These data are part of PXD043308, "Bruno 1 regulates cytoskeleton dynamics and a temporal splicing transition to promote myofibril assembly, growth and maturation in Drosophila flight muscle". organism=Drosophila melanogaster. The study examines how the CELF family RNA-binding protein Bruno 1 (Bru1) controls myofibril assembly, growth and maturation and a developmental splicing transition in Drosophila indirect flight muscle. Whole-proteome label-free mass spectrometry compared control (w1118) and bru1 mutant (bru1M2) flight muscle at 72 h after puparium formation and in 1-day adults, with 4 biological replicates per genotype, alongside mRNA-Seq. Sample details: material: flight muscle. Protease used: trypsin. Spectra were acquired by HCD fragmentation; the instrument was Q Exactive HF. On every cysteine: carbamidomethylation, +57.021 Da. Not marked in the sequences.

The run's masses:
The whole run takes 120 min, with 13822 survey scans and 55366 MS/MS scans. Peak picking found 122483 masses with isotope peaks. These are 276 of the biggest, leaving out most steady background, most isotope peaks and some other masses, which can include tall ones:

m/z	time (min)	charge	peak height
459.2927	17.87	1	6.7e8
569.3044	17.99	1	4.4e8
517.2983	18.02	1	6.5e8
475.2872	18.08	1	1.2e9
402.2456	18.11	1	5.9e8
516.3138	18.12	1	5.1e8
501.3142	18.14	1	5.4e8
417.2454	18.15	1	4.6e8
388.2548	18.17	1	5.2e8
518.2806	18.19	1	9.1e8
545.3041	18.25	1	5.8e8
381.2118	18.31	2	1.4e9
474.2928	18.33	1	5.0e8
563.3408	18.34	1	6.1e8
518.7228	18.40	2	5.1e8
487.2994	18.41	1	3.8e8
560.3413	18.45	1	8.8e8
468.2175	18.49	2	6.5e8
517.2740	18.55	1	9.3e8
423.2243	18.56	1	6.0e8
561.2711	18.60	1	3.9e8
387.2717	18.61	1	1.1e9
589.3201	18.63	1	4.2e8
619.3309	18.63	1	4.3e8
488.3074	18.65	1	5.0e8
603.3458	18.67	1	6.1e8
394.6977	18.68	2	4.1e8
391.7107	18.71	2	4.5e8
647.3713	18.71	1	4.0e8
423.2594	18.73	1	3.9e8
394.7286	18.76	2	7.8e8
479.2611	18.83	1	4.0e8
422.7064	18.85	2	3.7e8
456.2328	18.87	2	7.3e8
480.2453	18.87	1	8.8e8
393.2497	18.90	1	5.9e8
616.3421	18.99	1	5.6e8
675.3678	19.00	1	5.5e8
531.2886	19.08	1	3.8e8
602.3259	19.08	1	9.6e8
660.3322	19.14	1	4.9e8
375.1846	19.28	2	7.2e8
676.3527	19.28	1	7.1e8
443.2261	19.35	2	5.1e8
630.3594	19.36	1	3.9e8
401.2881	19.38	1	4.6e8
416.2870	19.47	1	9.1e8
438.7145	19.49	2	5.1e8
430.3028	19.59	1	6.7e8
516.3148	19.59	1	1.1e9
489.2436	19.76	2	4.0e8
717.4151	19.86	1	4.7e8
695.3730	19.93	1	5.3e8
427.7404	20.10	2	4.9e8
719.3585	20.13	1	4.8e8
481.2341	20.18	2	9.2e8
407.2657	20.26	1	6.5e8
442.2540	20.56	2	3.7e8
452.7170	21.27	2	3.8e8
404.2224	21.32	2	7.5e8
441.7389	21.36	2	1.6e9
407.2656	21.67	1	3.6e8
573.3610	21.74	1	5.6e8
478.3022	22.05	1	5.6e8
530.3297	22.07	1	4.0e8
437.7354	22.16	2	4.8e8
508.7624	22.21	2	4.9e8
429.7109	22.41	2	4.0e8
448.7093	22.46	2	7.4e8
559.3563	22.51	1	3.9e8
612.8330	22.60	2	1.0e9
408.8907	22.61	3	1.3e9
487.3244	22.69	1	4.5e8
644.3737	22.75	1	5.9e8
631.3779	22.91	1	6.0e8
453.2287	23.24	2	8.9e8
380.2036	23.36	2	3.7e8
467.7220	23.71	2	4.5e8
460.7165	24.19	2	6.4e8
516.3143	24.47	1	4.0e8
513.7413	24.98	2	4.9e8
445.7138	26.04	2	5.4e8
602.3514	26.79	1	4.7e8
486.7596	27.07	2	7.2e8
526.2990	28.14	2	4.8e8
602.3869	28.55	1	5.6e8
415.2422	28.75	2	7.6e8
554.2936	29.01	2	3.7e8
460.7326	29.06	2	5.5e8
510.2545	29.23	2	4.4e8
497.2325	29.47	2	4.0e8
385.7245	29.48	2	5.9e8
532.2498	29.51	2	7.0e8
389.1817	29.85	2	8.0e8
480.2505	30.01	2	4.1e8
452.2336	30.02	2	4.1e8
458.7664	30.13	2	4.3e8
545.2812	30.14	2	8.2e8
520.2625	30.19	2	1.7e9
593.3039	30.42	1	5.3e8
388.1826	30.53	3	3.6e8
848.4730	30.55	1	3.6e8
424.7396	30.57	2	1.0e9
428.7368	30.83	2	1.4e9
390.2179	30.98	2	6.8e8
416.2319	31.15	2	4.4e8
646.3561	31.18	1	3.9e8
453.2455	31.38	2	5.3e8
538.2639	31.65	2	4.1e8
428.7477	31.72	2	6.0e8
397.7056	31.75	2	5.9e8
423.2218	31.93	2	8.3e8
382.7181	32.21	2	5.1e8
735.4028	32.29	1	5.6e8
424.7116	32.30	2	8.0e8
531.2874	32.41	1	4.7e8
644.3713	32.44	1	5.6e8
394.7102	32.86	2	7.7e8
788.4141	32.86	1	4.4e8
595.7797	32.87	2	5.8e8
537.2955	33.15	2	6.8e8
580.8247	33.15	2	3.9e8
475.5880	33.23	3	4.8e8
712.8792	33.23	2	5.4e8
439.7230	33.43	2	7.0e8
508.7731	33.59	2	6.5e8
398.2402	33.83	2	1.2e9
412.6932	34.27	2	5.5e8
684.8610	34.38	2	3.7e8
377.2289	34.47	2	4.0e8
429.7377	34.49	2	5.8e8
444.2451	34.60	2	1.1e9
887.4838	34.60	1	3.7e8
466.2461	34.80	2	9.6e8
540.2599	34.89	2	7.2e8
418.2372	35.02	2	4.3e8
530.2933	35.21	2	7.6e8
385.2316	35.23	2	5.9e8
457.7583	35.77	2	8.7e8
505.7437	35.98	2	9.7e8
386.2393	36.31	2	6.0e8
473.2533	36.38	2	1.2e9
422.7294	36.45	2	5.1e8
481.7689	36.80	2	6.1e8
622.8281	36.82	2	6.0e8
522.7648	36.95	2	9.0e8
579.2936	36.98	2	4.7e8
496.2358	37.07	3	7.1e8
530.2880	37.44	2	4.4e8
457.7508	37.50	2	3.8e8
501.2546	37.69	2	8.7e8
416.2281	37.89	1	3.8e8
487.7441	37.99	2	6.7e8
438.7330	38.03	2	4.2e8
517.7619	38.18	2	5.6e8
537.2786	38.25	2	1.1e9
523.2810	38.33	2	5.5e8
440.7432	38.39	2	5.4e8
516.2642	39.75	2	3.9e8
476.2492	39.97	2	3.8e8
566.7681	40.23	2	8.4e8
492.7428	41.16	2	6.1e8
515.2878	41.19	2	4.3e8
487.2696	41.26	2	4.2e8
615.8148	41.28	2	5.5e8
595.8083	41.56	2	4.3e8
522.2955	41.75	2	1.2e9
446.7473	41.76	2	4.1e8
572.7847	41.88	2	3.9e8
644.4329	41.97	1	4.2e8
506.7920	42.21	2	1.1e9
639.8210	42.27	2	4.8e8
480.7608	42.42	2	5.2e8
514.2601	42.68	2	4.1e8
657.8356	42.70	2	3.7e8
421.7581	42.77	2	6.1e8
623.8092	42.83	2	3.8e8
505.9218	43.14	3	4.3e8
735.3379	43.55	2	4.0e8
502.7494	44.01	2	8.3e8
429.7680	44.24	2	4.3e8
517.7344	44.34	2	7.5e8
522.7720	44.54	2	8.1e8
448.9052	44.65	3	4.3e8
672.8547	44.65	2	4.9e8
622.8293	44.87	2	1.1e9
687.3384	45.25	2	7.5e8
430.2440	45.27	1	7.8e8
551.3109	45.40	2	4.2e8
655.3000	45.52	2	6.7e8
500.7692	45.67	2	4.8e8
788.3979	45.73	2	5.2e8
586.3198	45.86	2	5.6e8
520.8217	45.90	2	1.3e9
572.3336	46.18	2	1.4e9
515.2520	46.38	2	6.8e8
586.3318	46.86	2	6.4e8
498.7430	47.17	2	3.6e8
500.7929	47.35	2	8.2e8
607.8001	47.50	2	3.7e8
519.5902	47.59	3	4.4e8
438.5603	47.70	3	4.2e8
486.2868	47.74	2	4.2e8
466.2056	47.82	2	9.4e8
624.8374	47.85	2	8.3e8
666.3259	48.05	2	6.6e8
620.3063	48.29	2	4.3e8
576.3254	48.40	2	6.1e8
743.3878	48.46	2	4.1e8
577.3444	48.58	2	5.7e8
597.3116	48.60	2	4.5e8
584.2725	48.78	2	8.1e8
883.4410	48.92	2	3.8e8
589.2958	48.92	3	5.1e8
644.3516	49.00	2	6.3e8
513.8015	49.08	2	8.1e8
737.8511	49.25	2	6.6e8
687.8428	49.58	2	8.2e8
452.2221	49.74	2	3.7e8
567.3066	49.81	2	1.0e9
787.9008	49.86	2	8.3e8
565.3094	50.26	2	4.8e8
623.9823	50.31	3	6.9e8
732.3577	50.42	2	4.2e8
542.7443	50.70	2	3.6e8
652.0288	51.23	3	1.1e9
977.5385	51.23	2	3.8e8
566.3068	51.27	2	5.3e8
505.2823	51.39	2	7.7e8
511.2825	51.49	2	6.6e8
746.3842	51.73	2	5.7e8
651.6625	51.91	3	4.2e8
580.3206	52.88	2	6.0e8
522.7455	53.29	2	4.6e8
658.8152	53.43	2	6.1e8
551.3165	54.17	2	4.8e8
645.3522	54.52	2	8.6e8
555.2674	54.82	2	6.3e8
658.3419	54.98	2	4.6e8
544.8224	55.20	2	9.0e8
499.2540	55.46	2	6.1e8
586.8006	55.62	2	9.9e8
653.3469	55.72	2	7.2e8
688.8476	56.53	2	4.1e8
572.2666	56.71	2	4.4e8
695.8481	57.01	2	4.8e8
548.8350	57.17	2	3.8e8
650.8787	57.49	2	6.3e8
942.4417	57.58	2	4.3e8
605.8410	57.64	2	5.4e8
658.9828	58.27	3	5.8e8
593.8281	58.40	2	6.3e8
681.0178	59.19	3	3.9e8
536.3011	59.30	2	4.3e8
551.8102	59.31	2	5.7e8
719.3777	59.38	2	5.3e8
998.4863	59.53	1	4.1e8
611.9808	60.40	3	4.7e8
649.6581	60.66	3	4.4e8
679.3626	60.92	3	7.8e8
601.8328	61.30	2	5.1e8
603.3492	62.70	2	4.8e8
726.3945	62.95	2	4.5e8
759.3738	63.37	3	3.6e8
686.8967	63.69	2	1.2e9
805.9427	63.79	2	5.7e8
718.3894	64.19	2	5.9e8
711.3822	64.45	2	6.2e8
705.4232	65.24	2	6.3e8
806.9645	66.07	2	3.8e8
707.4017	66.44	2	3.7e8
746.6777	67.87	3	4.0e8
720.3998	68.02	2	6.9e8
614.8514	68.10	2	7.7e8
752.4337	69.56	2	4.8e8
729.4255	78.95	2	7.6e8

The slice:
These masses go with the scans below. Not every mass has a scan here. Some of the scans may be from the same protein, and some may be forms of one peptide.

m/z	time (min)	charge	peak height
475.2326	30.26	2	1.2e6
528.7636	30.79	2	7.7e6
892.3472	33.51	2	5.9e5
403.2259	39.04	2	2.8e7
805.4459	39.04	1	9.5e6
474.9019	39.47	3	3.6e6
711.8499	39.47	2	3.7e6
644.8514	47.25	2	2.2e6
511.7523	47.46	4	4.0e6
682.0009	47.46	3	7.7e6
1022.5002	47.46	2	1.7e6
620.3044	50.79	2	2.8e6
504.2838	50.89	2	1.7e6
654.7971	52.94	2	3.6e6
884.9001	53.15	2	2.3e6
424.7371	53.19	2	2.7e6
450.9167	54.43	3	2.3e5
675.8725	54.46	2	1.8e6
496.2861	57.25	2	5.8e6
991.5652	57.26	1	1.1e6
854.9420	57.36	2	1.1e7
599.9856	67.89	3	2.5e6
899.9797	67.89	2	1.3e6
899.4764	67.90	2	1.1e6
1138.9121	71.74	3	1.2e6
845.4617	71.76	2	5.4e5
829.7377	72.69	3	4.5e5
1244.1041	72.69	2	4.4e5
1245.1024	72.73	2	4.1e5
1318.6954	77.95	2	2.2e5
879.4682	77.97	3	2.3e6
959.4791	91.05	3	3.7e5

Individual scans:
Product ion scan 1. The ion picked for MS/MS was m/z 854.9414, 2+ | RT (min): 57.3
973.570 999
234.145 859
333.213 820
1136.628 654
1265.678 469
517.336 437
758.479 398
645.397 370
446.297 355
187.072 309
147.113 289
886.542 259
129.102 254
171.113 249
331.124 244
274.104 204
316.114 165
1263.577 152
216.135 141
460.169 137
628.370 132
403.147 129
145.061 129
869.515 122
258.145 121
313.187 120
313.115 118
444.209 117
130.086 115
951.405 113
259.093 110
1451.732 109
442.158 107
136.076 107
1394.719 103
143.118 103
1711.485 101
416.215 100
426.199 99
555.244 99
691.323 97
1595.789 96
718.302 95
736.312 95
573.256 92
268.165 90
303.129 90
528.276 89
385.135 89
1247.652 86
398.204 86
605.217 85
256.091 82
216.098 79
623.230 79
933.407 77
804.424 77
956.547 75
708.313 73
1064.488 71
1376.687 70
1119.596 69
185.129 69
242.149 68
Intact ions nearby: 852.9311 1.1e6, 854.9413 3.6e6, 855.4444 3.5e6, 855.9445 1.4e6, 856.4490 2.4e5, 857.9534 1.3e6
Fragment matches:
* 147.11 = y1
* 234.15 = y2
* 333.21 = y3
* 446.30 = y4
* 517.34 = y5
* 645.40 = y6
* 758.48 = y7
* 886.54 = y8
* 973.57 = y9
* 1136.63 = y10
* 1265.68 = y11
* 1394.72 = y12
* 1451.73 = y13
* 1595.79 = y15
* 171.11 = b2
* 258.15 = b3
* 444.21 = b5
* 573.26 = b6
* 736.31 = b7
* 951.41 = b9
* 1064.49 = b10
* 1263.58 = b12
* 129.10 = y1-H2O
* 130.09 = y1-NH3
* 216.14 = y2-H2O
* 628.37 = y6-NH3
* 869.52 = y8-NH3
* 956.55 = y9-NH3
* 1119.60 = y10-NH3
* 1247.65 = y11-H2O
* 426.20 = b5-H2O
* 555.24 = b6-H2O
* 718.30 = b7-H2O
* 933.41 = b9-H2O
* 143.12 = a2
* 416.22 = a5
* 145.06 = int. GS
* 185.13 = int. AI
* 187.07 = int. GE
* 216.10 = int. SQ
* 242.15 = int. QL
* 256.09 = int. SGE-H2O
* 259.09 = int. EE
* 274.10 = int. SGE
* 313.19 = int. LQA
* 316.11 = int. GEE
* 331.12 = int. GSGE
* 403.15 = int. SGEE
* 136.08 = imm. Y
Candidate: IGSGEEYSQLQAIVSK (0.99)
Protein: Glycogen debranching enzyme (CG9485-RB, C7LAB1)

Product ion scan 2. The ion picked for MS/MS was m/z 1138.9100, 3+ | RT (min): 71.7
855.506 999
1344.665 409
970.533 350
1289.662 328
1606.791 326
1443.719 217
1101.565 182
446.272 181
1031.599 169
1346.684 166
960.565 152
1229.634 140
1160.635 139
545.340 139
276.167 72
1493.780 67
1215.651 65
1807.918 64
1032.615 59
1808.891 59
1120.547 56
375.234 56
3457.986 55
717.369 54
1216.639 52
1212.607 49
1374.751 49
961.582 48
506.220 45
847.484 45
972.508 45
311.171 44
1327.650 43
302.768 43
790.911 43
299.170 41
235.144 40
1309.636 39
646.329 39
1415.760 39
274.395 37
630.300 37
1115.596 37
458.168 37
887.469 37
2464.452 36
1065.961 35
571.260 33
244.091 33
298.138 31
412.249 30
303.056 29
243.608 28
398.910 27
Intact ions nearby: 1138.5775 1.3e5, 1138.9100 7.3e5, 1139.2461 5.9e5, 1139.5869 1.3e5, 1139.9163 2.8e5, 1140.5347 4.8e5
Fragment matches:
* 276.17 = y2
* 375.23 = y3
* 446.27 = y4
* 545.34 = y5
* 855.51 = y8
* 970.53 = y9
* 1101.57 = y10
* 1229.63 = y11
* 1344.67 = y12
* 1443.72 = y13
* 1606.79 = y14
* 299.17 = b3
* 412.25 = b4
* 847.48 = b8
* 960.57 = b9
* 1031.60 = b10
* 1160.64 = b11
* 1289.66 = b12
* 1346.68 = b13
* 1493.78 = b14
* 790.91 = b15^2+
* 1807.92 = b17
* 1212.61 = y11-NH3
* 1327.65 = y12-NH3
* 244.09 = int. DQ
* 311.17 = int. PNV
* 458.17 = int. MDPN
* 506.22 = int. YVDQ
Candidate: ALNLLHGQLAEEGFSQVYVDQMDPNVVAVTR as its M+1 isotope (0.95)
Protein: Glycogen debranching enzyme (CG9485-RB, C7LAB1)

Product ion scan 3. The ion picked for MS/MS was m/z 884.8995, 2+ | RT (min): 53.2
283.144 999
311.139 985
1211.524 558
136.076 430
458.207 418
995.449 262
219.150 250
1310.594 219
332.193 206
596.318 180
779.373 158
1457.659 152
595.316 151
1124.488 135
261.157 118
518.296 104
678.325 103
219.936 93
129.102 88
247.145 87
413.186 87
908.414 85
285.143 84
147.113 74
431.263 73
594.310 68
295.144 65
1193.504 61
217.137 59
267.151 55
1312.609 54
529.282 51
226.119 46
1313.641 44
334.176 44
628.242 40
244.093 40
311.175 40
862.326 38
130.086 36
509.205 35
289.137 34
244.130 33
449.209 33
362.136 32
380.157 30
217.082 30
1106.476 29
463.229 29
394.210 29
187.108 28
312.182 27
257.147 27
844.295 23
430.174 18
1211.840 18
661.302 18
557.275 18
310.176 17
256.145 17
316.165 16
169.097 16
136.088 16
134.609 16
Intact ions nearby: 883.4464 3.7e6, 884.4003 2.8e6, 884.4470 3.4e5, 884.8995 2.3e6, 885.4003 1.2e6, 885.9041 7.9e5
Fragment matches:
* 147.11 = y1
* 261.16 = y2
* 332.19 = y3
* 431.26 = y4
* 518.30 = y5
* 678.33 = y6
* 779.37 = y7
* 908.41 = y8
* 995.45 = y9
* 1124.49 = y10
* 1211.52 = y11
* 1310.59 = y12
* 1457.66 = y13
* 311.14 = b2
* 458.21 = b3
* 557.28 = b4
* 129.10 = y1-H2O
* 130.09 = y1-NH3
* 244.13 = y2-NH3
* 661.30 = y6-NH3
* 1106.48 = y10-H2O
* 1193.50 = y11-H2O
* 283.14 = a2
* 529.28 = a4
* 169.10 = int. VS-H2O
* 187.11 = int. VS
* 217.08 = int. SE
* 219.15 = int. FV-CO
* 247.15 = int. FV
* 267.15 = int. FF-CO
* 295.14 = int. FF
* 316.17 = int. FVS-H2O
* 334.18 = int. FVS
* 394.21 = int. FFV
* 136.08 = imm. Y
Candidate: YFFVSESETCSVANK as its M+1 isotope (0.99)
Protein: Glycogen debranching enzyme (CG9485-RB, C7LAB1)

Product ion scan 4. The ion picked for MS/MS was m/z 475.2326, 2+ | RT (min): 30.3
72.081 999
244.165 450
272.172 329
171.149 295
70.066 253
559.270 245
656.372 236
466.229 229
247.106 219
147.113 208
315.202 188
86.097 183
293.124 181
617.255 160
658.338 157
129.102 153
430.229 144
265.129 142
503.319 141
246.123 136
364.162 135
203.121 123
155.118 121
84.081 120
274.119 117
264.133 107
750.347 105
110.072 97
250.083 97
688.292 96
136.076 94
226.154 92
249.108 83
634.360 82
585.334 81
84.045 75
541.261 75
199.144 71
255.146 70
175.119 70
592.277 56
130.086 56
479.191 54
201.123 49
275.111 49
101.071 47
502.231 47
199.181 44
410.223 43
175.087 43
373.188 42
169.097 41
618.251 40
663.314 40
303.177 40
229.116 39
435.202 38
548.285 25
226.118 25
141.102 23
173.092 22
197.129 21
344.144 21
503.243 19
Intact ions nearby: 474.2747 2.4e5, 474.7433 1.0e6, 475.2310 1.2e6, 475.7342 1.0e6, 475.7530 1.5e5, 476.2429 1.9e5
Fragment matches:
* 147.11 = y1
* 244.17 = y2
* 315.20 = y3
* 430.23 = y4
* 559.27 = y5
* 658.34 = y6
* 129.10 = y1-H2O
* 130.09 = y1-NH3
* 226.15 = y2-H2O
* 541.26 = y5-H2O
* 274.12 = b2-H2O
* 373.19 = b3-H2O
* 502.23 = b4-H2O
* 617.26 = b5-H2O
* 688.29 = b6-H2O
* 101.07 = a1
* 264.13 = a2
* 466.23 = precursor-H2O^2+
* 141.10 = int. AP-CO
* 169.10 = int. AP
* 201.12 = int. VE-CO
* 229.12 = int. VE
* 344.14 = int. VED
* 70.07 = imm. P
* 72.08 = imm. V
* 84.05 = imm. E-H2O
* 84.08 = imm. K-NH3
* 136.08 = imm. Y
Candidate: QYVEDAPK (0.90)
Protein: Glycogen debranching enzyme (CG9485-RB, C7LAB1)

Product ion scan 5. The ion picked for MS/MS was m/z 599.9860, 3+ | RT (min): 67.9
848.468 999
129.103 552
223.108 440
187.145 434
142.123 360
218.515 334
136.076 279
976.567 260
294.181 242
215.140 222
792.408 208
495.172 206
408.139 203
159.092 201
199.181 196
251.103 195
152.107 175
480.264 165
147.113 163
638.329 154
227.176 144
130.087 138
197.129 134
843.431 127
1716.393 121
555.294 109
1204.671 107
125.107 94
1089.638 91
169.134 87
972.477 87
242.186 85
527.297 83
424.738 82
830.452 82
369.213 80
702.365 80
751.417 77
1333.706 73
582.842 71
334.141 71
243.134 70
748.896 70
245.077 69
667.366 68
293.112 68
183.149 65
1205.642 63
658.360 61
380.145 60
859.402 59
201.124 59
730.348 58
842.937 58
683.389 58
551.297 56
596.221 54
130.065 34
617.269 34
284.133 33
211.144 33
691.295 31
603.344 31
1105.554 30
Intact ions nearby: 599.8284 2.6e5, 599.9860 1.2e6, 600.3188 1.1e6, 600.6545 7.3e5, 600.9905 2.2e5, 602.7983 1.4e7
Fragment matches:
* 147.11 = y1
* 294.18 = y2
* 480.26 = y3
* 551.30 = y4
* 638.33 = y5
* 751.42 = y6
* 848.47 = y7
* 424.74 = y7^2+
* 976.57 = y8
* 1089.64 = y9
* 1204.67 = y10
* 1333.71 = y11
* 667.37 = y11^2+
* 748.90 = y12^2+
* 792.41 = y13^2+
* 842.94 = y14^2+
* 215.14 = b2
* 129.10 = y1-H2O
* 130.09 = y1-NH3
* 830.45 = y7-H2O
* 658.36 = y11-H2O^2+
* 197.13 = b2-H2O
* 691.30 = b6-H2O
* 187.15 = a2
* 183.15 = int. PL-CO
* 201.12 = int. LS
* 211.14 = int. PL
* 223.11 = int. SY-CO
* 242.19 = int. LK
* 245.08 = int. ED
* 251.10 = int. SY
* 293.11 = int. YE
* 369.21 = int. PLSA
* 380.15 = int. SYE
* 408.14 = int. YED
* 495.17 = int. SYED
* 555.29 = int. PLSAW
* 702.37 = int. PLSAWF
* 136.08 = imm. Y
* 159.09 = imm. W
Candidate: LTSYEDLKPLSAWFK (0.99)
Protein: Glycogen debranching enzyme (CG9485-RB, C7LAB1)

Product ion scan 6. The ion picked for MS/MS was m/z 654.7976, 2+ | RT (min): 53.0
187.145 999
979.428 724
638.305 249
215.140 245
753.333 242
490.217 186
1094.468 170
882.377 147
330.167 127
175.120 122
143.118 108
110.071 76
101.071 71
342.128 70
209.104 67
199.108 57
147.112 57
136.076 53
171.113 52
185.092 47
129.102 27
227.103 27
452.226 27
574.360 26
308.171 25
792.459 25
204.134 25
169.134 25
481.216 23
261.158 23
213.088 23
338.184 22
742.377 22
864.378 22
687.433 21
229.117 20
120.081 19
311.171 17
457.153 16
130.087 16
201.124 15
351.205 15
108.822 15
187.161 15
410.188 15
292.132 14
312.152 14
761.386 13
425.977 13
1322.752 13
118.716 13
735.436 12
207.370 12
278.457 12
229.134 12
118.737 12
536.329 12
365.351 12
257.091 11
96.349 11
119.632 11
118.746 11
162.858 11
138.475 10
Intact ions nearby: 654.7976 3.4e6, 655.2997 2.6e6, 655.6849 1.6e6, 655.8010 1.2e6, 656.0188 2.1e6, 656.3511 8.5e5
Fragment matches:
* 175.12 = y1
* 338.18 = y2
* 452.23 = y3
* 638.31 = y4
* 753.33 = y5
* 882.38 = y6
* 979.43 = y7
* 490.22 = y7^2+
* 215.14 = b2
* 330.17 = b3
* 481.22 = y7-H2O^2+
* 312.15 = b3-H2O
* 187.15 = a2
* 185.09 = int. DP-CO
* 199.11 = int. PE-CO
* 201.12 = int. LD-CO
* 213.09 = int. DP
* 227.10 = int. PE
* 229.12 = int. LD
* 342.13 = int. DPE
* 136.08 = imm. Y
Candidate: TLDPEDWNYR (0.99)
Protein: Glycogen debranching enzyme (CG9485-RB, C7LAB1)

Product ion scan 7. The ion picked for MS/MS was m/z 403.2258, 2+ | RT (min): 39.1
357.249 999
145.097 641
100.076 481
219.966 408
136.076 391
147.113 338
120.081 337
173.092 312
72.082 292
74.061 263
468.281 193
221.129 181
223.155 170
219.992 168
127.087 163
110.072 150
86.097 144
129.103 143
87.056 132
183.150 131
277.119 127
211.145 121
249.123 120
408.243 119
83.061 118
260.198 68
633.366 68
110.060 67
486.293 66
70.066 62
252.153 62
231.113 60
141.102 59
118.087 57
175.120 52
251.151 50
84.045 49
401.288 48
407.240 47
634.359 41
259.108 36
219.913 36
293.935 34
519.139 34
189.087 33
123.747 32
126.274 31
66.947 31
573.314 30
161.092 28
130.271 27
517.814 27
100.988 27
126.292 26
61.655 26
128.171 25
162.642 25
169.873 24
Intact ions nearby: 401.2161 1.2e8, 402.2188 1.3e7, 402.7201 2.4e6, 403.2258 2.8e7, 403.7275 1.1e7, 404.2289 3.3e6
Fragment matches:
* 147.11 = y1
* 260.20 = y2
* 357.25 = y3
* 486.29 = y4
* 633.37 = y5
* 173.09 = b2
* 129.10 = y1-H2O
* 468.28 = y4-H2O
* 145.10 = a2
* 183.15 = int. PL-CO
* 211.15 = int. PL
* 221.13 = int. TF-CO
* 231.11 = int. TF-H2O
* 249.12 = int. TF
* 259.11 = int. FE-H2O
* 277.12 = int. FE
* 70.07 = imm. P
* 74.06 = imm. T
* 84.05 = imm. E-H2O
* 86.10 = imm. L/I
* 120.08 = imm. F
Candidate: ATFEPLK (0.98)
Protein: Glycogen debranching enzyme (CG9485-RB, C7LAB1)

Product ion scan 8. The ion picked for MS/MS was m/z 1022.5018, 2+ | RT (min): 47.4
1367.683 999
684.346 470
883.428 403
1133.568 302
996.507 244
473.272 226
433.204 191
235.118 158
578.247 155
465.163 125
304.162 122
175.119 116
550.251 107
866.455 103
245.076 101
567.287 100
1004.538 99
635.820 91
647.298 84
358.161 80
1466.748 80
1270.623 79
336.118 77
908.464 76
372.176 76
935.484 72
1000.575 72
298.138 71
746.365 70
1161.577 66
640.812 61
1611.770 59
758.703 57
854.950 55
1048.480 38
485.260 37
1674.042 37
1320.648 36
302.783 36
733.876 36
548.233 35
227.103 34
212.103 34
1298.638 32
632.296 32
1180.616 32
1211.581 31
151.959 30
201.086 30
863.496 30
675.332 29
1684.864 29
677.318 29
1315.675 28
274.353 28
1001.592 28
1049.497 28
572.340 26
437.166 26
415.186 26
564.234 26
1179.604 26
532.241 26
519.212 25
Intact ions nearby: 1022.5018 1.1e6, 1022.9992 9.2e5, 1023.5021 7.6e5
Fragment matches:
* 175.12 = y1
* 304.16 = y2
* 433.20 = y3
* 548.23 = y4
* 647.30 = y5
* 746.37 = y6
* 883.43 = y7
* 996.51 = y8
* 1133.57 = y9
* 567.29 = y9^2+
* 1270.62 = y10
* 635.82 = y10^2+
* 1367.68 = y11
* 684.35 = y11^2+
* 1466.75 = y12
* 733.88 = y12^2+
* 854.95 = y14^2+
* 336.12 = b3
* 465.16 = b4
* 578.25 = b5
* 677.32 = b6
* 1048.48 = b9
* 1161.58 = b10
* 1298.64 = b11
* 1611.77 = b14
* 415.19 = y3-H2O
* 675.33 = y11-H2O^2+
* 640.81 = b11-H2O^2+
* 437.17 = a4
* 550.25 = a5
* 235.12 = int. PH
* 245.08 = int. DE
* 358.16 = int. DEL
* 372.18 = int. PHH
* 485.26 = int. PHHI
Candidate: GYDELVPHHIHVVDEER (0.99)
Protein: Glycogen debranching enzyme (CG9485-RB, C7LAB1)

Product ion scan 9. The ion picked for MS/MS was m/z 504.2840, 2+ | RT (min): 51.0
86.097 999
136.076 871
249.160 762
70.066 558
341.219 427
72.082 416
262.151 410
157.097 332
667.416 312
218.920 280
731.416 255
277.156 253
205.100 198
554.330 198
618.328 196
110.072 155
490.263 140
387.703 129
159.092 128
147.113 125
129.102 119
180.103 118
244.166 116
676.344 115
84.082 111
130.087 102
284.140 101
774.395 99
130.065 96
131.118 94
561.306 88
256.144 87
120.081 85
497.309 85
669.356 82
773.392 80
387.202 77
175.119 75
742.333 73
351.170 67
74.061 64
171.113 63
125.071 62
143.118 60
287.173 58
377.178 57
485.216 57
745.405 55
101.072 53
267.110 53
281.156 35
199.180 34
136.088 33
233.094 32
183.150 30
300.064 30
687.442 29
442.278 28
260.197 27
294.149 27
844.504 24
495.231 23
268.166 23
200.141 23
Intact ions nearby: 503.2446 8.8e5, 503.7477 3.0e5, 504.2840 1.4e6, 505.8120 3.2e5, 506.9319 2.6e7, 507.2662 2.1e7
Fragment matches:
* 147.11 = y1
* 294.15 = y2
* 351.17 = y3
* 561.31 = y5
* 281.16 = y5^2+
* 618.33 = y6
* 731.42 = y7
* 844.50 = y8
* 277.16 = b2
* 129.10 = y1-H2O
* 130.09 = y1-NH3
* 287.17 = y3-CH4SO
* 497.31 = y5-CH4SO
* 554.33 = y6-CH4SO
* 667.42 = y7-CH4SO
* 249.16 = a2
* 143.12 = int. LG-CO
* 171.11 = int. LG
* 268.17 = int. LGP
* 70.07 = imm. P
* 84.08 = imm. K-NH3
* 86.10 = imm. L/I
* 136.08 = imm. Y
Candidate: YLLGPLGM[Oxidation]K (0.99)
Protein: Glycogen debranching enzyme (CG9485-RB, C7LAB1)

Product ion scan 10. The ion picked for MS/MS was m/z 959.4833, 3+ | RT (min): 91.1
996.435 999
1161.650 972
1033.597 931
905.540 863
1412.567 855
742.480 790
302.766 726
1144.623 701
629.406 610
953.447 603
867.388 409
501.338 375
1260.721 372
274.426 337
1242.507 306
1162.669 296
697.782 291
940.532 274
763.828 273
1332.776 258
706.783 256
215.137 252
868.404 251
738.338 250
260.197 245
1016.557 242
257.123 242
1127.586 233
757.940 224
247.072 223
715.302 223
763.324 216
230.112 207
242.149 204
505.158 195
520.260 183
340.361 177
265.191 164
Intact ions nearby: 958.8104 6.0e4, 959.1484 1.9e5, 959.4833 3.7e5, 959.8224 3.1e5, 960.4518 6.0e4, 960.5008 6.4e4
Fragment matches:
* 260.20 = y2
* 501.34 = y4
* 629.41 = y5
* 742.48 = y6
* 905.54 = y7
* 1033.60 = y8
* 1161.65 = y9
* 1260.72 = y10
* 738.34 = b6
* 867.39 = b7
* 996.44 = b8
* 1242.51 = b10
* 1144.62 = y9-NH3
* 1412.57 = b12-H2O
* 215.14 = int. TL
* 242.15 = int. IQ
* 247.07 = int. MD
* 257.12 = int. QQ
* 505.16 = int. EEMD
Candidate: WPDEPLEEMDSTLAVQQYIQQLIK as its M+2 isotope (0.98)
Protein: MOB kinase activator-like 4 (Mob4, Q7K0E3)

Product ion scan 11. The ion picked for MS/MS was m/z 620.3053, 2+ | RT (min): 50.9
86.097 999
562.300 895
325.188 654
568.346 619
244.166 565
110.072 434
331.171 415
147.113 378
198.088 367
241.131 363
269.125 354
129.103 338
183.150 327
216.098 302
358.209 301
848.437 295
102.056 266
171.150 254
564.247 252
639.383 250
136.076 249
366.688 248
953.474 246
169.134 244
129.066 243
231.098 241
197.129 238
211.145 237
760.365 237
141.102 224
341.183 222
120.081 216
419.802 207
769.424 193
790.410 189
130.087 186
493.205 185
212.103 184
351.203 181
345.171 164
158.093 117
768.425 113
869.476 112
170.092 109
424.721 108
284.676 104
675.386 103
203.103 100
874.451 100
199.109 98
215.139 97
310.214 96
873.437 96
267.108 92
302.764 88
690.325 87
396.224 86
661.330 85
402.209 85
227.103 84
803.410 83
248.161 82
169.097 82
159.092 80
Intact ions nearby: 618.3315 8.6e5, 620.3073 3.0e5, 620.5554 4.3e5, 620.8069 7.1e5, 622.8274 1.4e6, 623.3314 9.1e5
Fragment matches:
* 147.11 = y1
* 351.20 = y3
* 562.30 = y5
* 675.39 = y6
* 790.41 = y7
* 953.47 = y8
* 216.10 = b3
* 129.10 = y1-H2O
* 130.09 = y1-NH3
* 198.09 = b3-H2O
* 269.13 = b4-H2O
* 325.19 = int. IPN
* 86.10 = imm. L/I
* 120.08 = imm. F
* 136.08 = imm. Y
Candidate: GGTAYDIPNFGK (0.99)
Protein: Glycogen debranching enzyme (CG9485-RB, C7LAB1)

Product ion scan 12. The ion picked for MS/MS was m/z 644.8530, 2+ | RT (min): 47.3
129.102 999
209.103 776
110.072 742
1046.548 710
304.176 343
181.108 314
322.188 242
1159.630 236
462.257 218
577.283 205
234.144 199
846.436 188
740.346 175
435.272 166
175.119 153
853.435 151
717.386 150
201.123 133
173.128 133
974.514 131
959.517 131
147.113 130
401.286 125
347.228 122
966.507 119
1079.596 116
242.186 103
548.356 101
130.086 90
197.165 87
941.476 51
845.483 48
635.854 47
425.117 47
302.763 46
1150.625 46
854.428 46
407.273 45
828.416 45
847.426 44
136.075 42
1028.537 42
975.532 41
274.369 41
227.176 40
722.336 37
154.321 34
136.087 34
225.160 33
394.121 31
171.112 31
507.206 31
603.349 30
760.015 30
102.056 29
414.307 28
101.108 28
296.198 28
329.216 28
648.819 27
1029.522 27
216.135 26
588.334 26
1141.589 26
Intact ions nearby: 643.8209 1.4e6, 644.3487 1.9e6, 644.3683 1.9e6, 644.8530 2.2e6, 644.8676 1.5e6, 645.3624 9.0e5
Fragment matches: nothing assigned
Candidate: no reliable match
Several fragments fit a peptide of similar m/z: KLSIENSDLLR, charge 2, m/z 644.37; its peaks: y1 175.12, b2 242.19, b3 329.22, y3 401.29, y5 603.35, y6 717.39, y7 846.44, y8 959.52, y9 1046.55, y10 1159.63

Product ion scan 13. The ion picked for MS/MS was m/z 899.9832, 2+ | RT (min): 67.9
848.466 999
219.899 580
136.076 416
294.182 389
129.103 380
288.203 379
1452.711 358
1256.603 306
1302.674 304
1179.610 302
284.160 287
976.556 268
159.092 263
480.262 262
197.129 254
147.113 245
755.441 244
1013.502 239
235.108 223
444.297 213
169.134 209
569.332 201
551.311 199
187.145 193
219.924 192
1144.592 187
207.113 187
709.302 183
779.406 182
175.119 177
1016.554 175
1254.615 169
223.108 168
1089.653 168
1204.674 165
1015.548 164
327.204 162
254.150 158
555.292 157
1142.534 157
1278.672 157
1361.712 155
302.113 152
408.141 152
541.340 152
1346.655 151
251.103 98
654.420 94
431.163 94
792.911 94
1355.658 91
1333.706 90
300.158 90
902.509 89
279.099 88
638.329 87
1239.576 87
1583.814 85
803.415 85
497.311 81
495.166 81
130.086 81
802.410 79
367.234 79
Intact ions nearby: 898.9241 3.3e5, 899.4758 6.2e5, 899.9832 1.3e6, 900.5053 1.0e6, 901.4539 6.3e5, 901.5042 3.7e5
Fragment matches:
* 147.11 = y1
* 294.18 = y2
* 480.26 = y3
* 638.33 = y5
* 848.47 = y7
* 976.56 = y8
* 1089.65 = y9
* 1204.67 = y10
* 1333.71 = y11
* 1583.81 = y13
* 709.30 = b6
* 129.10 = y1-H2O
* 130.09 = y1-NH3
* 197.13 = b2-H2O
* 284.16 = b3-H2O
* 187.15 = a2
* 408.14 = int. YED
* 555.29 = int. PLSAW
* 136.08 = imm. Y
* 159.09 = imm. W
Candidate: LTSYEDLKPLSAWFK as its M+1 isotope (0.99)
Protein: Glycogen debranching enzyme (CG9485-RB, C7LAB1)

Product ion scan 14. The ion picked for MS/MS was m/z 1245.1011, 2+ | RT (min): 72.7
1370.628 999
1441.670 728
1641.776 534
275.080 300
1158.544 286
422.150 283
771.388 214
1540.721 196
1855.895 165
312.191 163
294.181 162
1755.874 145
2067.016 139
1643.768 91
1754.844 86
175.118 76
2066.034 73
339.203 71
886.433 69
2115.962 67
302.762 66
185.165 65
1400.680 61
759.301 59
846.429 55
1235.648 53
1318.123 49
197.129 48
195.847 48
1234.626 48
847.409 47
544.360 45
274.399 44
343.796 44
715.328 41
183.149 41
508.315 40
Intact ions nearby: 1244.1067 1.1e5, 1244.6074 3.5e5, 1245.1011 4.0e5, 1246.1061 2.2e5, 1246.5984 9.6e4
Fragment matches:
* 175.12 = y1
* 771.39 = y6
* 1158.54 = y9
* 1370.63 = y11
* 1441.67 = y12
* 1540.72 = y13
* 1641.78 = y14
* 1754.84 = y15
* 1855.90 = y16
* 2066.03 = y18
* 275.08 = b2
* 422.15 = b3
* 846.43 = b7
* 715.33 = b6-H2O
* 294.18 = int. PIT-H2O
* 312.19 = int. PIT
Candidate: CNFPITLTVAPDLCNPQNAWR as its M+2 isotope (0.99)
Protein: Glycogen debranching enzyme (CG9485-RB, C7LAB1)

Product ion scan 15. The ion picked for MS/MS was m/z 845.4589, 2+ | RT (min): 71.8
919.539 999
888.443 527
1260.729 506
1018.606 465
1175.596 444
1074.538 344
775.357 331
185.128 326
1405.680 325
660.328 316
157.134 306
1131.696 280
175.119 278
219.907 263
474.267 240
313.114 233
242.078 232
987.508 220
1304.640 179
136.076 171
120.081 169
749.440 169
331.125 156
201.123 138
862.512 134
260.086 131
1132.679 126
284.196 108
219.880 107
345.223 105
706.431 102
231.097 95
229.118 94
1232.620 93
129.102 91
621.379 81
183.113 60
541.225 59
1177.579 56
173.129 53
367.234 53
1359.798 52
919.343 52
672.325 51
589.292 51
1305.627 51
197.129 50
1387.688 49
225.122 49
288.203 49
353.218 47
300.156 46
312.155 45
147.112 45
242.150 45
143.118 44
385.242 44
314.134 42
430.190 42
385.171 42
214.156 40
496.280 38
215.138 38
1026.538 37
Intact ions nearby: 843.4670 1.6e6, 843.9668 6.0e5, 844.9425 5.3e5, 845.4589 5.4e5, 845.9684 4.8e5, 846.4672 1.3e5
Fragment matches:
* 175.12 = y1
* 288.20 = y2
* 621.38 = y5
* 749.44 = y6
* 862.51 = y7
* 919.54 = y8
* 1018.61 = y9
* 1131.70 = y10
* 1260.73 = y11
* 1359.80 = y12
* 260.09 = b3
* 331.13 = b4
* 430.19 = b5
* 672.33 = b7
* 1232.62 = b12
* 242.08 = b3-H2O
* 313.11 = b4-H2O
* 541.23 = b6-H2O
* 201.12 = int. VE-CO
* 214.16 = int. LQ-CO
* 229.12 = int. VE
* 242.15 = int. LQ
* 284.20 = int. AVL
* 300.16 = int. AVE
* 136.08 = imm. Y
Candidate: DGSAVELVGLQYAVLR (0.99)
Protein: Glycogen debranching enzyme (CG9485-RB, C7LAB1)

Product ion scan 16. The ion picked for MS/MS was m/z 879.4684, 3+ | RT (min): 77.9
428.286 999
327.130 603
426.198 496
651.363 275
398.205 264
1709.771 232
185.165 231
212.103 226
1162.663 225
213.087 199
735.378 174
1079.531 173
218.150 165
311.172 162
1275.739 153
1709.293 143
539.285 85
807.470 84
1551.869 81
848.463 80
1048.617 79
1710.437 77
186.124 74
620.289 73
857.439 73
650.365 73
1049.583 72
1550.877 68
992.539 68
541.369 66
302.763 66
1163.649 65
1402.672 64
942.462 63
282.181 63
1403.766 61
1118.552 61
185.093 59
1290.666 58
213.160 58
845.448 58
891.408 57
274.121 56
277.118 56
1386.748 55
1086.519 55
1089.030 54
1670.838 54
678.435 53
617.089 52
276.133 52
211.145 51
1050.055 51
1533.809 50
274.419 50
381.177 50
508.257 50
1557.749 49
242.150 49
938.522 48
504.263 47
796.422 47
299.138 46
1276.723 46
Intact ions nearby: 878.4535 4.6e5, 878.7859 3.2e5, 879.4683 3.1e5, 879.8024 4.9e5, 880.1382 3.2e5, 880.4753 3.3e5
Fragment matches:
* 218.15 = y2
* 428.29 = y4
* 541.37 = y5
* 678.44 = y6
* 807.47 = y7
* 1048.62 = y9
* 1162.66 = y10
* 1275.74 = y11
* 1550.88 = y13
* 992.54 = y17^2+
* 213.09 = b2
* 327.13 = b3
* 426.20 = b4
* 539.29 = b5
* 1086.52 = b10
* 185.09 = a2
* 299.14 = a3
* 398.21 = a4
* 185.17 = int. VI-CO
* 211.15 = int. IP
* 212.10 = int. PN
* 213.16 = int. VI
* 242.15 = int. QL
* 276.13 = int. QF
* 282.18 = int. PLA
* 311.17 = int. PNV
* 1551.87 = y13 13C
Candidate: DPNVINGFTQFQLNLQEHIPLAK (0.99)
Protein: Glycogen debranching enzyme (CG9485-RB, C7LAB1)

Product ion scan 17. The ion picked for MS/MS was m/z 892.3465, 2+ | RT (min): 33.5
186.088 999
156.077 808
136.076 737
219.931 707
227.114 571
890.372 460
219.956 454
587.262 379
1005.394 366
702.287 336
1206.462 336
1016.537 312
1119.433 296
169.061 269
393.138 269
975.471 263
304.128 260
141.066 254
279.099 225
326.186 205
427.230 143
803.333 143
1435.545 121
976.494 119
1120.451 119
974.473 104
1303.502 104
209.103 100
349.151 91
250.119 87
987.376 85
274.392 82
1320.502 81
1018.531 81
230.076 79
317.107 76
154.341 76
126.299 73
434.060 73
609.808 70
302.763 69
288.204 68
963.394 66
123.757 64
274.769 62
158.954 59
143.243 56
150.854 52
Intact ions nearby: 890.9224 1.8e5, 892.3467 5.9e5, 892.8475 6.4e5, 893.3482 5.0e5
Fragment matches:
* 156.08 = y1
* 227.11 = y2
* 326.19 = y3
* 427.23 = y4
* 587.26 = y5
* 702.29 = y6
* 803.33 = y7
* 890.37 = y8
* 1005.39 = y9
* 1119.43 = y10
* 1206.46 = y11
* 1320.50 = y12
* 1435.55 = y13
* 186.09 = b2
* 349.15 = b3
* 209.10 = y2-H2O
* 987.38 = y9-H2O
* 1303.50 = y12-NH3
* 169.06 = b2-NH3
* 230.08 = int. DN
* 279.10 = int. YD
* 317.11 = int. DNS
* 393.14 = int. NYD
* 136.08 = imm. Y
Candidate: ANYDNSNDSTDCTVAH (0.99)
Protein: Glycogen debranching enzyme (CG9485-RB, C7LAB1)

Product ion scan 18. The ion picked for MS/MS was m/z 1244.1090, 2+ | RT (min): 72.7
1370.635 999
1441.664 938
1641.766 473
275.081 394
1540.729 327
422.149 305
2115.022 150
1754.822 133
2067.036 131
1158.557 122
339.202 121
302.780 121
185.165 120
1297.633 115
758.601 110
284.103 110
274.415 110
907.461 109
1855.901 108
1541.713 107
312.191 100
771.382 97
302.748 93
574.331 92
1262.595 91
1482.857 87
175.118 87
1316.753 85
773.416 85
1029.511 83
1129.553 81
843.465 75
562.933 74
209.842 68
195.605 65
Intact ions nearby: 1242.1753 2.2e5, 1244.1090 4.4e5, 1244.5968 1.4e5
Fragment matches:
* 175.12 = y1
* 771.38 = y6
* 1158.56 = y9
* 1370.64 = y11
* 1441.66 = y12
* 1540.73 = y13
* 1641.77 = y14
* 1855.90 = y16
* 275.08 = b2
* 422.15 = b3
* 1029.51 = b9-NH3
* 312.19 = int. PIT
Candidate: CNFPITLTVAPDLCNPQNAWR (0.90)
Protein: Glycogen debranching enzyme (CG9485-RB, C7LAB1)

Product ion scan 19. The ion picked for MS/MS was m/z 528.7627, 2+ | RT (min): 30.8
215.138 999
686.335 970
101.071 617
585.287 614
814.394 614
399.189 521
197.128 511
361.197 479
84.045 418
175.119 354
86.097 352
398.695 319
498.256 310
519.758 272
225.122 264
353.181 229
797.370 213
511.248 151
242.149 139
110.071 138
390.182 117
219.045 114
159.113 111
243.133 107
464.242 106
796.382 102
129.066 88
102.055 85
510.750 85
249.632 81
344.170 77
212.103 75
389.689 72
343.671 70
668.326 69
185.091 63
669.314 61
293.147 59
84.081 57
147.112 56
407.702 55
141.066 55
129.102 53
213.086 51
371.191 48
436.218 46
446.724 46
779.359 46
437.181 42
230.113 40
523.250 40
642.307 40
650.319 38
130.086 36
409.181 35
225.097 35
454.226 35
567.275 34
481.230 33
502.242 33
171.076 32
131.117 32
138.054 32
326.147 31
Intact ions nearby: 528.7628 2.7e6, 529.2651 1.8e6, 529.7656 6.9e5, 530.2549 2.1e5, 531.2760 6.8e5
Fragment matches:
* 175.12 = y1
* 361.20 = y2
* 498.26 = y3
* 585.29 = y4
* 293.15 = y4^2+
* 686.34 = y5
* 343.67 = y5^2+
* 814.39 = y6
* 407.70 = y6^2+
* 464.24 = y7^2+
* 243.13 = b2
* 371.19 = b3
* 344.17 = y2-NH3
* 481.23 = y3-NH3
* 567.28 = y4-H2O
* 668.33 = y5-H2O
* 669.31 = y5-NH3
* 796.38 = y6-H2O
* 797.37 = y6-NH3
* 398.70 = y6-H2O^2+
* 399.19 = y6-NH3^2+
* 225.12 = b2-H2O
* 353.18 = b3-H2O
* 454.23 = b4-H2O
* 102.06 = a1
* 215.14 = a2
* 519.76 = precursor-H2O^2+
* 212.10 = int. QT-H2O
* 225.10 = int. SH
* 230.11 = int. QT
* 242.15 = int. LQ
* 326.15 = int. TSH
* 84.05 = imm. E-H2O
* 86.10 = imm. L/I
* 101.07 = imm. Q
* 110.07 = imm. H
Candidate: ELQTSHWR (0.99)
Protein: Glycogen debranching enzyme (CG9485-RB, C7LAB1)

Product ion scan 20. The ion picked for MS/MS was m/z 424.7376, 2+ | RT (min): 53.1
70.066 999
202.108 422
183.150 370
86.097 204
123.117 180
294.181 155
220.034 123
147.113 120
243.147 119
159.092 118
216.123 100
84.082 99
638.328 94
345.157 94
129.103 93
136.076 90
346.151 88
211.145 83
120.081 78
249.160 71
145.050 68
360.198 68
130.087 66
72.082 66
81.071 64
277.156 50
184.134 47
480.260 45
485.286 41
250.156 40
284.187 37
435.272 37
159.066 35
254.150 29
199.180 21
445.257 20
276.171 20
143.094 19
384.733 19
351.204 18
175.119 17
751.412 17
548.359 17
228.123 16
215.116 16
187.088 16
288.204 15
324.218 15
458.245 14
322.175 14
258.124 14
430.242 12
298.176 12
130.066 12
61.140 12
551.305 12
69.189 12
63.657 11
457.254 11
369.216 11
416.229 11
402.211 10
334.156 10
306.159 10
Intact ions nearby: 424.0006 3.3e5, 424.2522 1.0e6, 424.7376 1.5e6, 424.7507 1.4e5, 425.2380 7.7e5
Against scan 5, the neutral mass is about 949.48 Da lighter. The peaks in common include that scan's y1, y2, y3, y4, y5 and y6.
Fragment matches:
* 147.11 = y1
* 294.18 = y2
* 480.26 = y3
* 551.31 = y4
* 638.33 = y5
* 751.41 = y6
* 211.15 = b2
* 298.18 = b3
* 369.22 = b4
* 129.10 = y1-H2O
* 130.09 = y1-NH3
* 276.17 = y2-H2O
* 277.16 = y2-NH3
* 351.20 = b4-H2O
* 183.15 = a2
* 416.23 = precursor-NH3^2+
* 258.12 = int. AW
* 306.16 = int. WF-CO
* 334.16 = int. WF
* 345.16 = int. SAW
* 70.07 = imm. P
* 84.08 = imm. K-NH3
* 86.10 = imm. L/I
* 120.08 = imm. F
* 159.09 = imm. W
Candidate: PLSAWFK (0.99)
Protein: Glycogen debranching enzyme (CG9485-RB, C7LAB1)

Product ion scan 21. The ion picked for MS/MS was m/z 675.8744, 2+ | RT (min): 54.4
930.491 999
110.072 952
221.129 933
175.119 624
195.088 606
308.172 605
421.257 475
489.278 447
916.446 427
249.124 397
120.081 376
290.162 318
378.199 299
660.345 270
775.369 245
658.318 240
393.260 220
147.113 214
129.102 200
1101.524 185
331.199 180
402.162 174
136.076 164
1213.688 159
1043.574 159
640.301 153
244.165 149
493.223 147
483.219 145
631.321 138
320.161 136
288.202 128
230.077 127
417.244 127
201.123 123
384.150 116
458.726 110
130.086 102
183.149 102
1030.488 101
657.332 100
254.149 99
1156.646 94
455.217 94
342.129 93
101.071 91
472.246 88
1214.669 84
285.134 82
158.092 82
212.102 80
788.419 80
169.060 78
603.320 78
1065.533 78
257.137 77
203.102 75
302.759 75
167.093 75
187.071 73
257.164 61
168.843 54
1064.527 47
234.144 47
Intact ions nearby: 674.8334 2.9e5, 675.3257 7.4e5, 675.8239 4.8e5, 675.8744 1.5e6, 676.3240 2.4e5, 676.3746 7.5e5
Fragment matches:
* 147.11 = y1
* 234.14 = y2
* 378.20 = y4
* 493.22 = y5
* 930.49 = y9
* 1043.57 = y10
* 1213.69 = y12
* 195.09 = b2
* 308.17 = b3
* 421.26 = b4
* 129.10 = y1-H2O
* 130.09 = y1-NH3
* 290.16 = b3-H2O
* 167.09 = a2
* 393.26 = a4
* 110.07 = imm. H
Candidate: HGLIPNLLDSGSK (0.99)
Protein: Glycogen debranching enzyme (CG9485-RB, C7LAB1)

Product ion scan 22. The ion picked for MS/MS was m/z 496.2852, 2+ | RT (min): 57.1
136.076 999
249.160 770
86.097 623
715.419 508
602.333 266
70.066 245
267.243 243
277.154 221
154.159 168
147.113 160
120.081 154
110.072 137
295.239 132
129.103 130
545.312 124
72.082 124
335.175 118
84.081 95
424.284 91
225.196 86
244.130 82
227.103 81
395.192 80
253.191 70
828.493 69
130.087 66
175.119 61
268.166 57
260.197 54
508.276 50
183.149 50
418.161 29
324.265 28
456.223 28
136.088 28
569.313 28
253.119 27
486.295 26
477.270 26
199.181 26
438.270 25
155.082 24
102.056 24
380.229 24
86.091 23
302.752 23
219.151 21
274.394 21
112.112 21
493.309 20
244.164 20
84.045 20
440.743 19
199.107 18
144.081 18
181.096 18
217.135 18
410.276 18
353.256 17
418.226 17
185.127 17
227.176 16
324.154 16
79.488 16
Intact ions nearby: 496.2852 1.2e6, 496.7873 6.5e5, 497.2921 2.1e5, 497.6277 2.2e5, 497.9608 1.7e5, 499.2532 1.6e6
Relative to scan 9, the neutral mass is about 16.00 Da lighter. The peaks in common include that scan's b2 and y1. Shifted by that mass: scan 9's y3 to 335.18, y5 to 545.31, y6 to 602.33, y7 to 715.42.
Fragment matches:
* 147.11 = y1
* 335.18 = y3
* 545.31 = y5
* 602.33 = y6
* 715.42 = y7
* 277.15 = b2
* 129.10 = y1-H2O
* 130.09 = y1-NH3
* 249.16 = a2
* 155.08 = int. GP
* 199.18 = int. LL-CO
* 227.18 = int. LL
* 268.17 = int. LGP
* 70.07 = imm. P
* 84.08 = imm. K-NH3
* 86.10 = imm. L/I
* 136.08 = imm. Y
Candidate: YLLGPLGMK (0.99)
Protein: Glycogen debranching enzyme (CG9485-RB, C7LAB1)

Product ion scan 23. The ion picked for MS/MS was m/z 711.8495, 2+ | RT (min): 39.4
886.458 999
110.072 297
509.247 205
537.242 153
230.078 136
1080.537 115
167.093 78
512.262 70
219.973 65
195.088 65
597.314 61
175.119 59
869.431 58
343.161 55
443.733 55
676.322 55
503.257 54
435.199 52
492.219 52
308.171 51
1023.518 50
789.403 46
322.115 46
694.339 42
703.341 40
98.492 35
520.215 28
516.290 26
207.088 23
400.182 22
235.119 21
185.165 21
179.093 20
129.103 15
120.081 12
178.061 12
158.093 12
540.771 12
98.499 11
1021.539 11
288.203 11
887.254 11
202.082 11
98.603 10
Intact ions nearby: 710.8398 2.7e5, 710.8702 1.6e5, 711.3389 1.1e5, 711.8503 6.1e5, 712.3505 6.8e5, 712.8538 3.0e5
Fragment matches:
* 175.12 = y1
* 288.20 = y2
* 516.29 = y4
* 676.32 = y5
* 789.40 = y6
* 886.46 = y7
* 443.73 = y7^2+
* 1023.52 = y8
* 512.26 = y8^2+
* 1080.54 = y9
* 540.77 = y9^2+
* 597.31 = y10^2+
* 230.08 = b2
* 343.16 = b3
* 400.18 = b4
* 537.24 = b5
* 158.09 = y1-NH3
* 869.43 = y7-NH3
* 520.22 = b5-NH3
* 202.08 = a2
* 509.25 = a5
* 703.34 = precursor-NH3^2+
* 167.09 = int. GH-CO
* 195.09 = int. GH
* 235.12 = int. HP
* 308.17 = int. LGH
* 110.07 = imm. H
Candidate: NDLGHPLCNNLR (0.99)
Protein: Glycogen debranching enzyme (CG9485-RB, C7LAB1)

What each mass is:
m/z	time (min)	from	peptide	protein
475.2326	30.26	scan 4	QYVEDAPK	Glycogen debranching enzyme (C7LAB1)
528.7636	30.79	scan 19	ELQTSHWR	Glycogen debranching enzyme (C7LAB1)
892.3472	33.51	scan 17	ANYDNSNDSTDCTVAH	Glycogen debranching enzyme (C7LAB1)
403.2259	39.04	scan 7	ATFEPLK	Glycogen debranching enzyme (C7LAB1)
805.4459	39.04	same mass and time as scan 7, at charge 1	ATFEPLK	Glycogen debranching enzyme (C7LAB1)
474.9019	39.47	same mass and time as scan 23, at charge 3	NDLGHPLCNNLR	Glycogen debranching enzyme (C7LAB1)
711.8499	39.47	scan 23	NDLGHPLCNNLR	Glycogen debranching enzyme (C7LAB1)
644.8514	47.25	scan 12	unknown	-
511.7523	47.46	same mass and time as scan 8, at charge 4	GYDELVPHHIHVVDEER	Glycogen debranching enzyme (C7LAB1)
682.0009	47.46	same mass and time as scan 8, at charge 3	GYDELVPHHIHVVDEER	Glycogen debranching enzyme (C7LAB1)
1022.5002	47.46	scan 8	GYDELVPHHIHVVDEER	Glycogen debranching enzyme (C7LAB1)
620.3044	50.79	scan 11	GGTAYDIPNFGK	Glycogen debranching enzyme (C7LAB1)
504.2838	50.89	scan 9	YLLGPLGM[Oxidation]K	Glycogen debranching enzyme (C7LAB1)
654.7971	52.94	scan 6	TLDPEDWNYR	Glycogen debranching enzyme (C7LAB1)
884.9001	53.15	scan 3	YFFVSESETCSVANK as its M+1 isotope	Glycogen debranching enzyme (C7LAB1)
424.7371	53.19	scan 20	PLSAWFK	Glycogen debranching enzyme (C7LAB1)
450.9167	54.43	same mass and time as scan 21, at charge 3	HGLIPNLLDSGSK	Glycogen debranching enzyme (C7LAB1)
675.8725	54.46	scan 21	HGLIPNLLDSGSK	Glycogen debranching enzyme (C7LAB1)
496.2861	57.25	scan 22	YLLGPLGMK	Glycogen debranching enzyme (C7LAB1)
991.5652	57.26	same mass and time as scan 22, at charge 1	YLLGPLGMK	Glycogen debranching enzyme (C7LAB1)
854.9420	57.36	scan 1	IGSGEEYSQLQAIVSK	Glycogen debranching enzyme (C7LAB1)
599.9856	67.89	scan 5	LTSYEDLKPLSAWFK	Glycogen debranching enzyme (C7LAB1)
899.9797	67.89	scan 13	LTSYEDLKPLSAWFK as its M+1 isotope	Glycogen debranching enzyme (C7LAB1)
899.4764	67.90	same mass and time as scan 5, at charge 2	LTSYEDLKPLSAWFK	Glycogen debranching enzyme (C7LAB1)
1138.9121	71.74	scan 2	ALNLLHGQLAEEGFSQVYVDQMDPNVVAVTR as its M+1 isotope	Glycogen debranching enzyme (C7LAB1)
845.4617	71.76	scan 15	DGSAVELVGLQYAVLR	Glycogen debranching enzyme (C7LAB1)
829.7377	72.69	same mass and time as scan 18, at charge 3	CNFPITLTVAPDLCNPQNAWR	Glycogen debranching enzyme (C7LAB1)
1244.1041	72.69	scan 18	CNFPITLTVAPDLCNPQNAWR	Glycogen debranching enzyme (C7LAB1)
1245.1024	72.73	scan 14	CNFPITLTVAPDLCNPQNAWR as its M+2 isotope	Glycogen debranching enzyme (C7LAB1)
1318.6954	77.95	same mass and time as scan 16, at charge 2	DPNVINGFTQFQLNLQEHIPLAK	Glycogen debranching enzyme (C7LAB1)
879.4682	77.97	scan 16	DPNVINGFTQFQLNLQEHIPLAK	Glycogen debranching enzyme (C7LAB1)
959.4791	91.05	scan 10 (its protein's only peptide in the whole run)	WPDEPLEEMDSTLAVQQYIQQLIK as its M+2 isotope	Mob4 (rests on one peptide)

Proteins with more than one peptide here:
- Scans 1, 2, 3, 4, 5, 6, 7, 8, 9, 11, 13, 14, 15, 16, 17, 18, 19, 20, 21, 22 and 23: 18 peptides of Glycogen debranching enzyme (CG9485-RB, C7LAB1). These scans cover residues 791-807, 828-858, 922-944, 998-1013, 1036-1047, 1067-1078, 1091-1112, 1240-1252, 1270-1277, 1387-1402, 1446-1460, 1481-1501, 1509-1543 and 1591-1598 of its 1640 residues.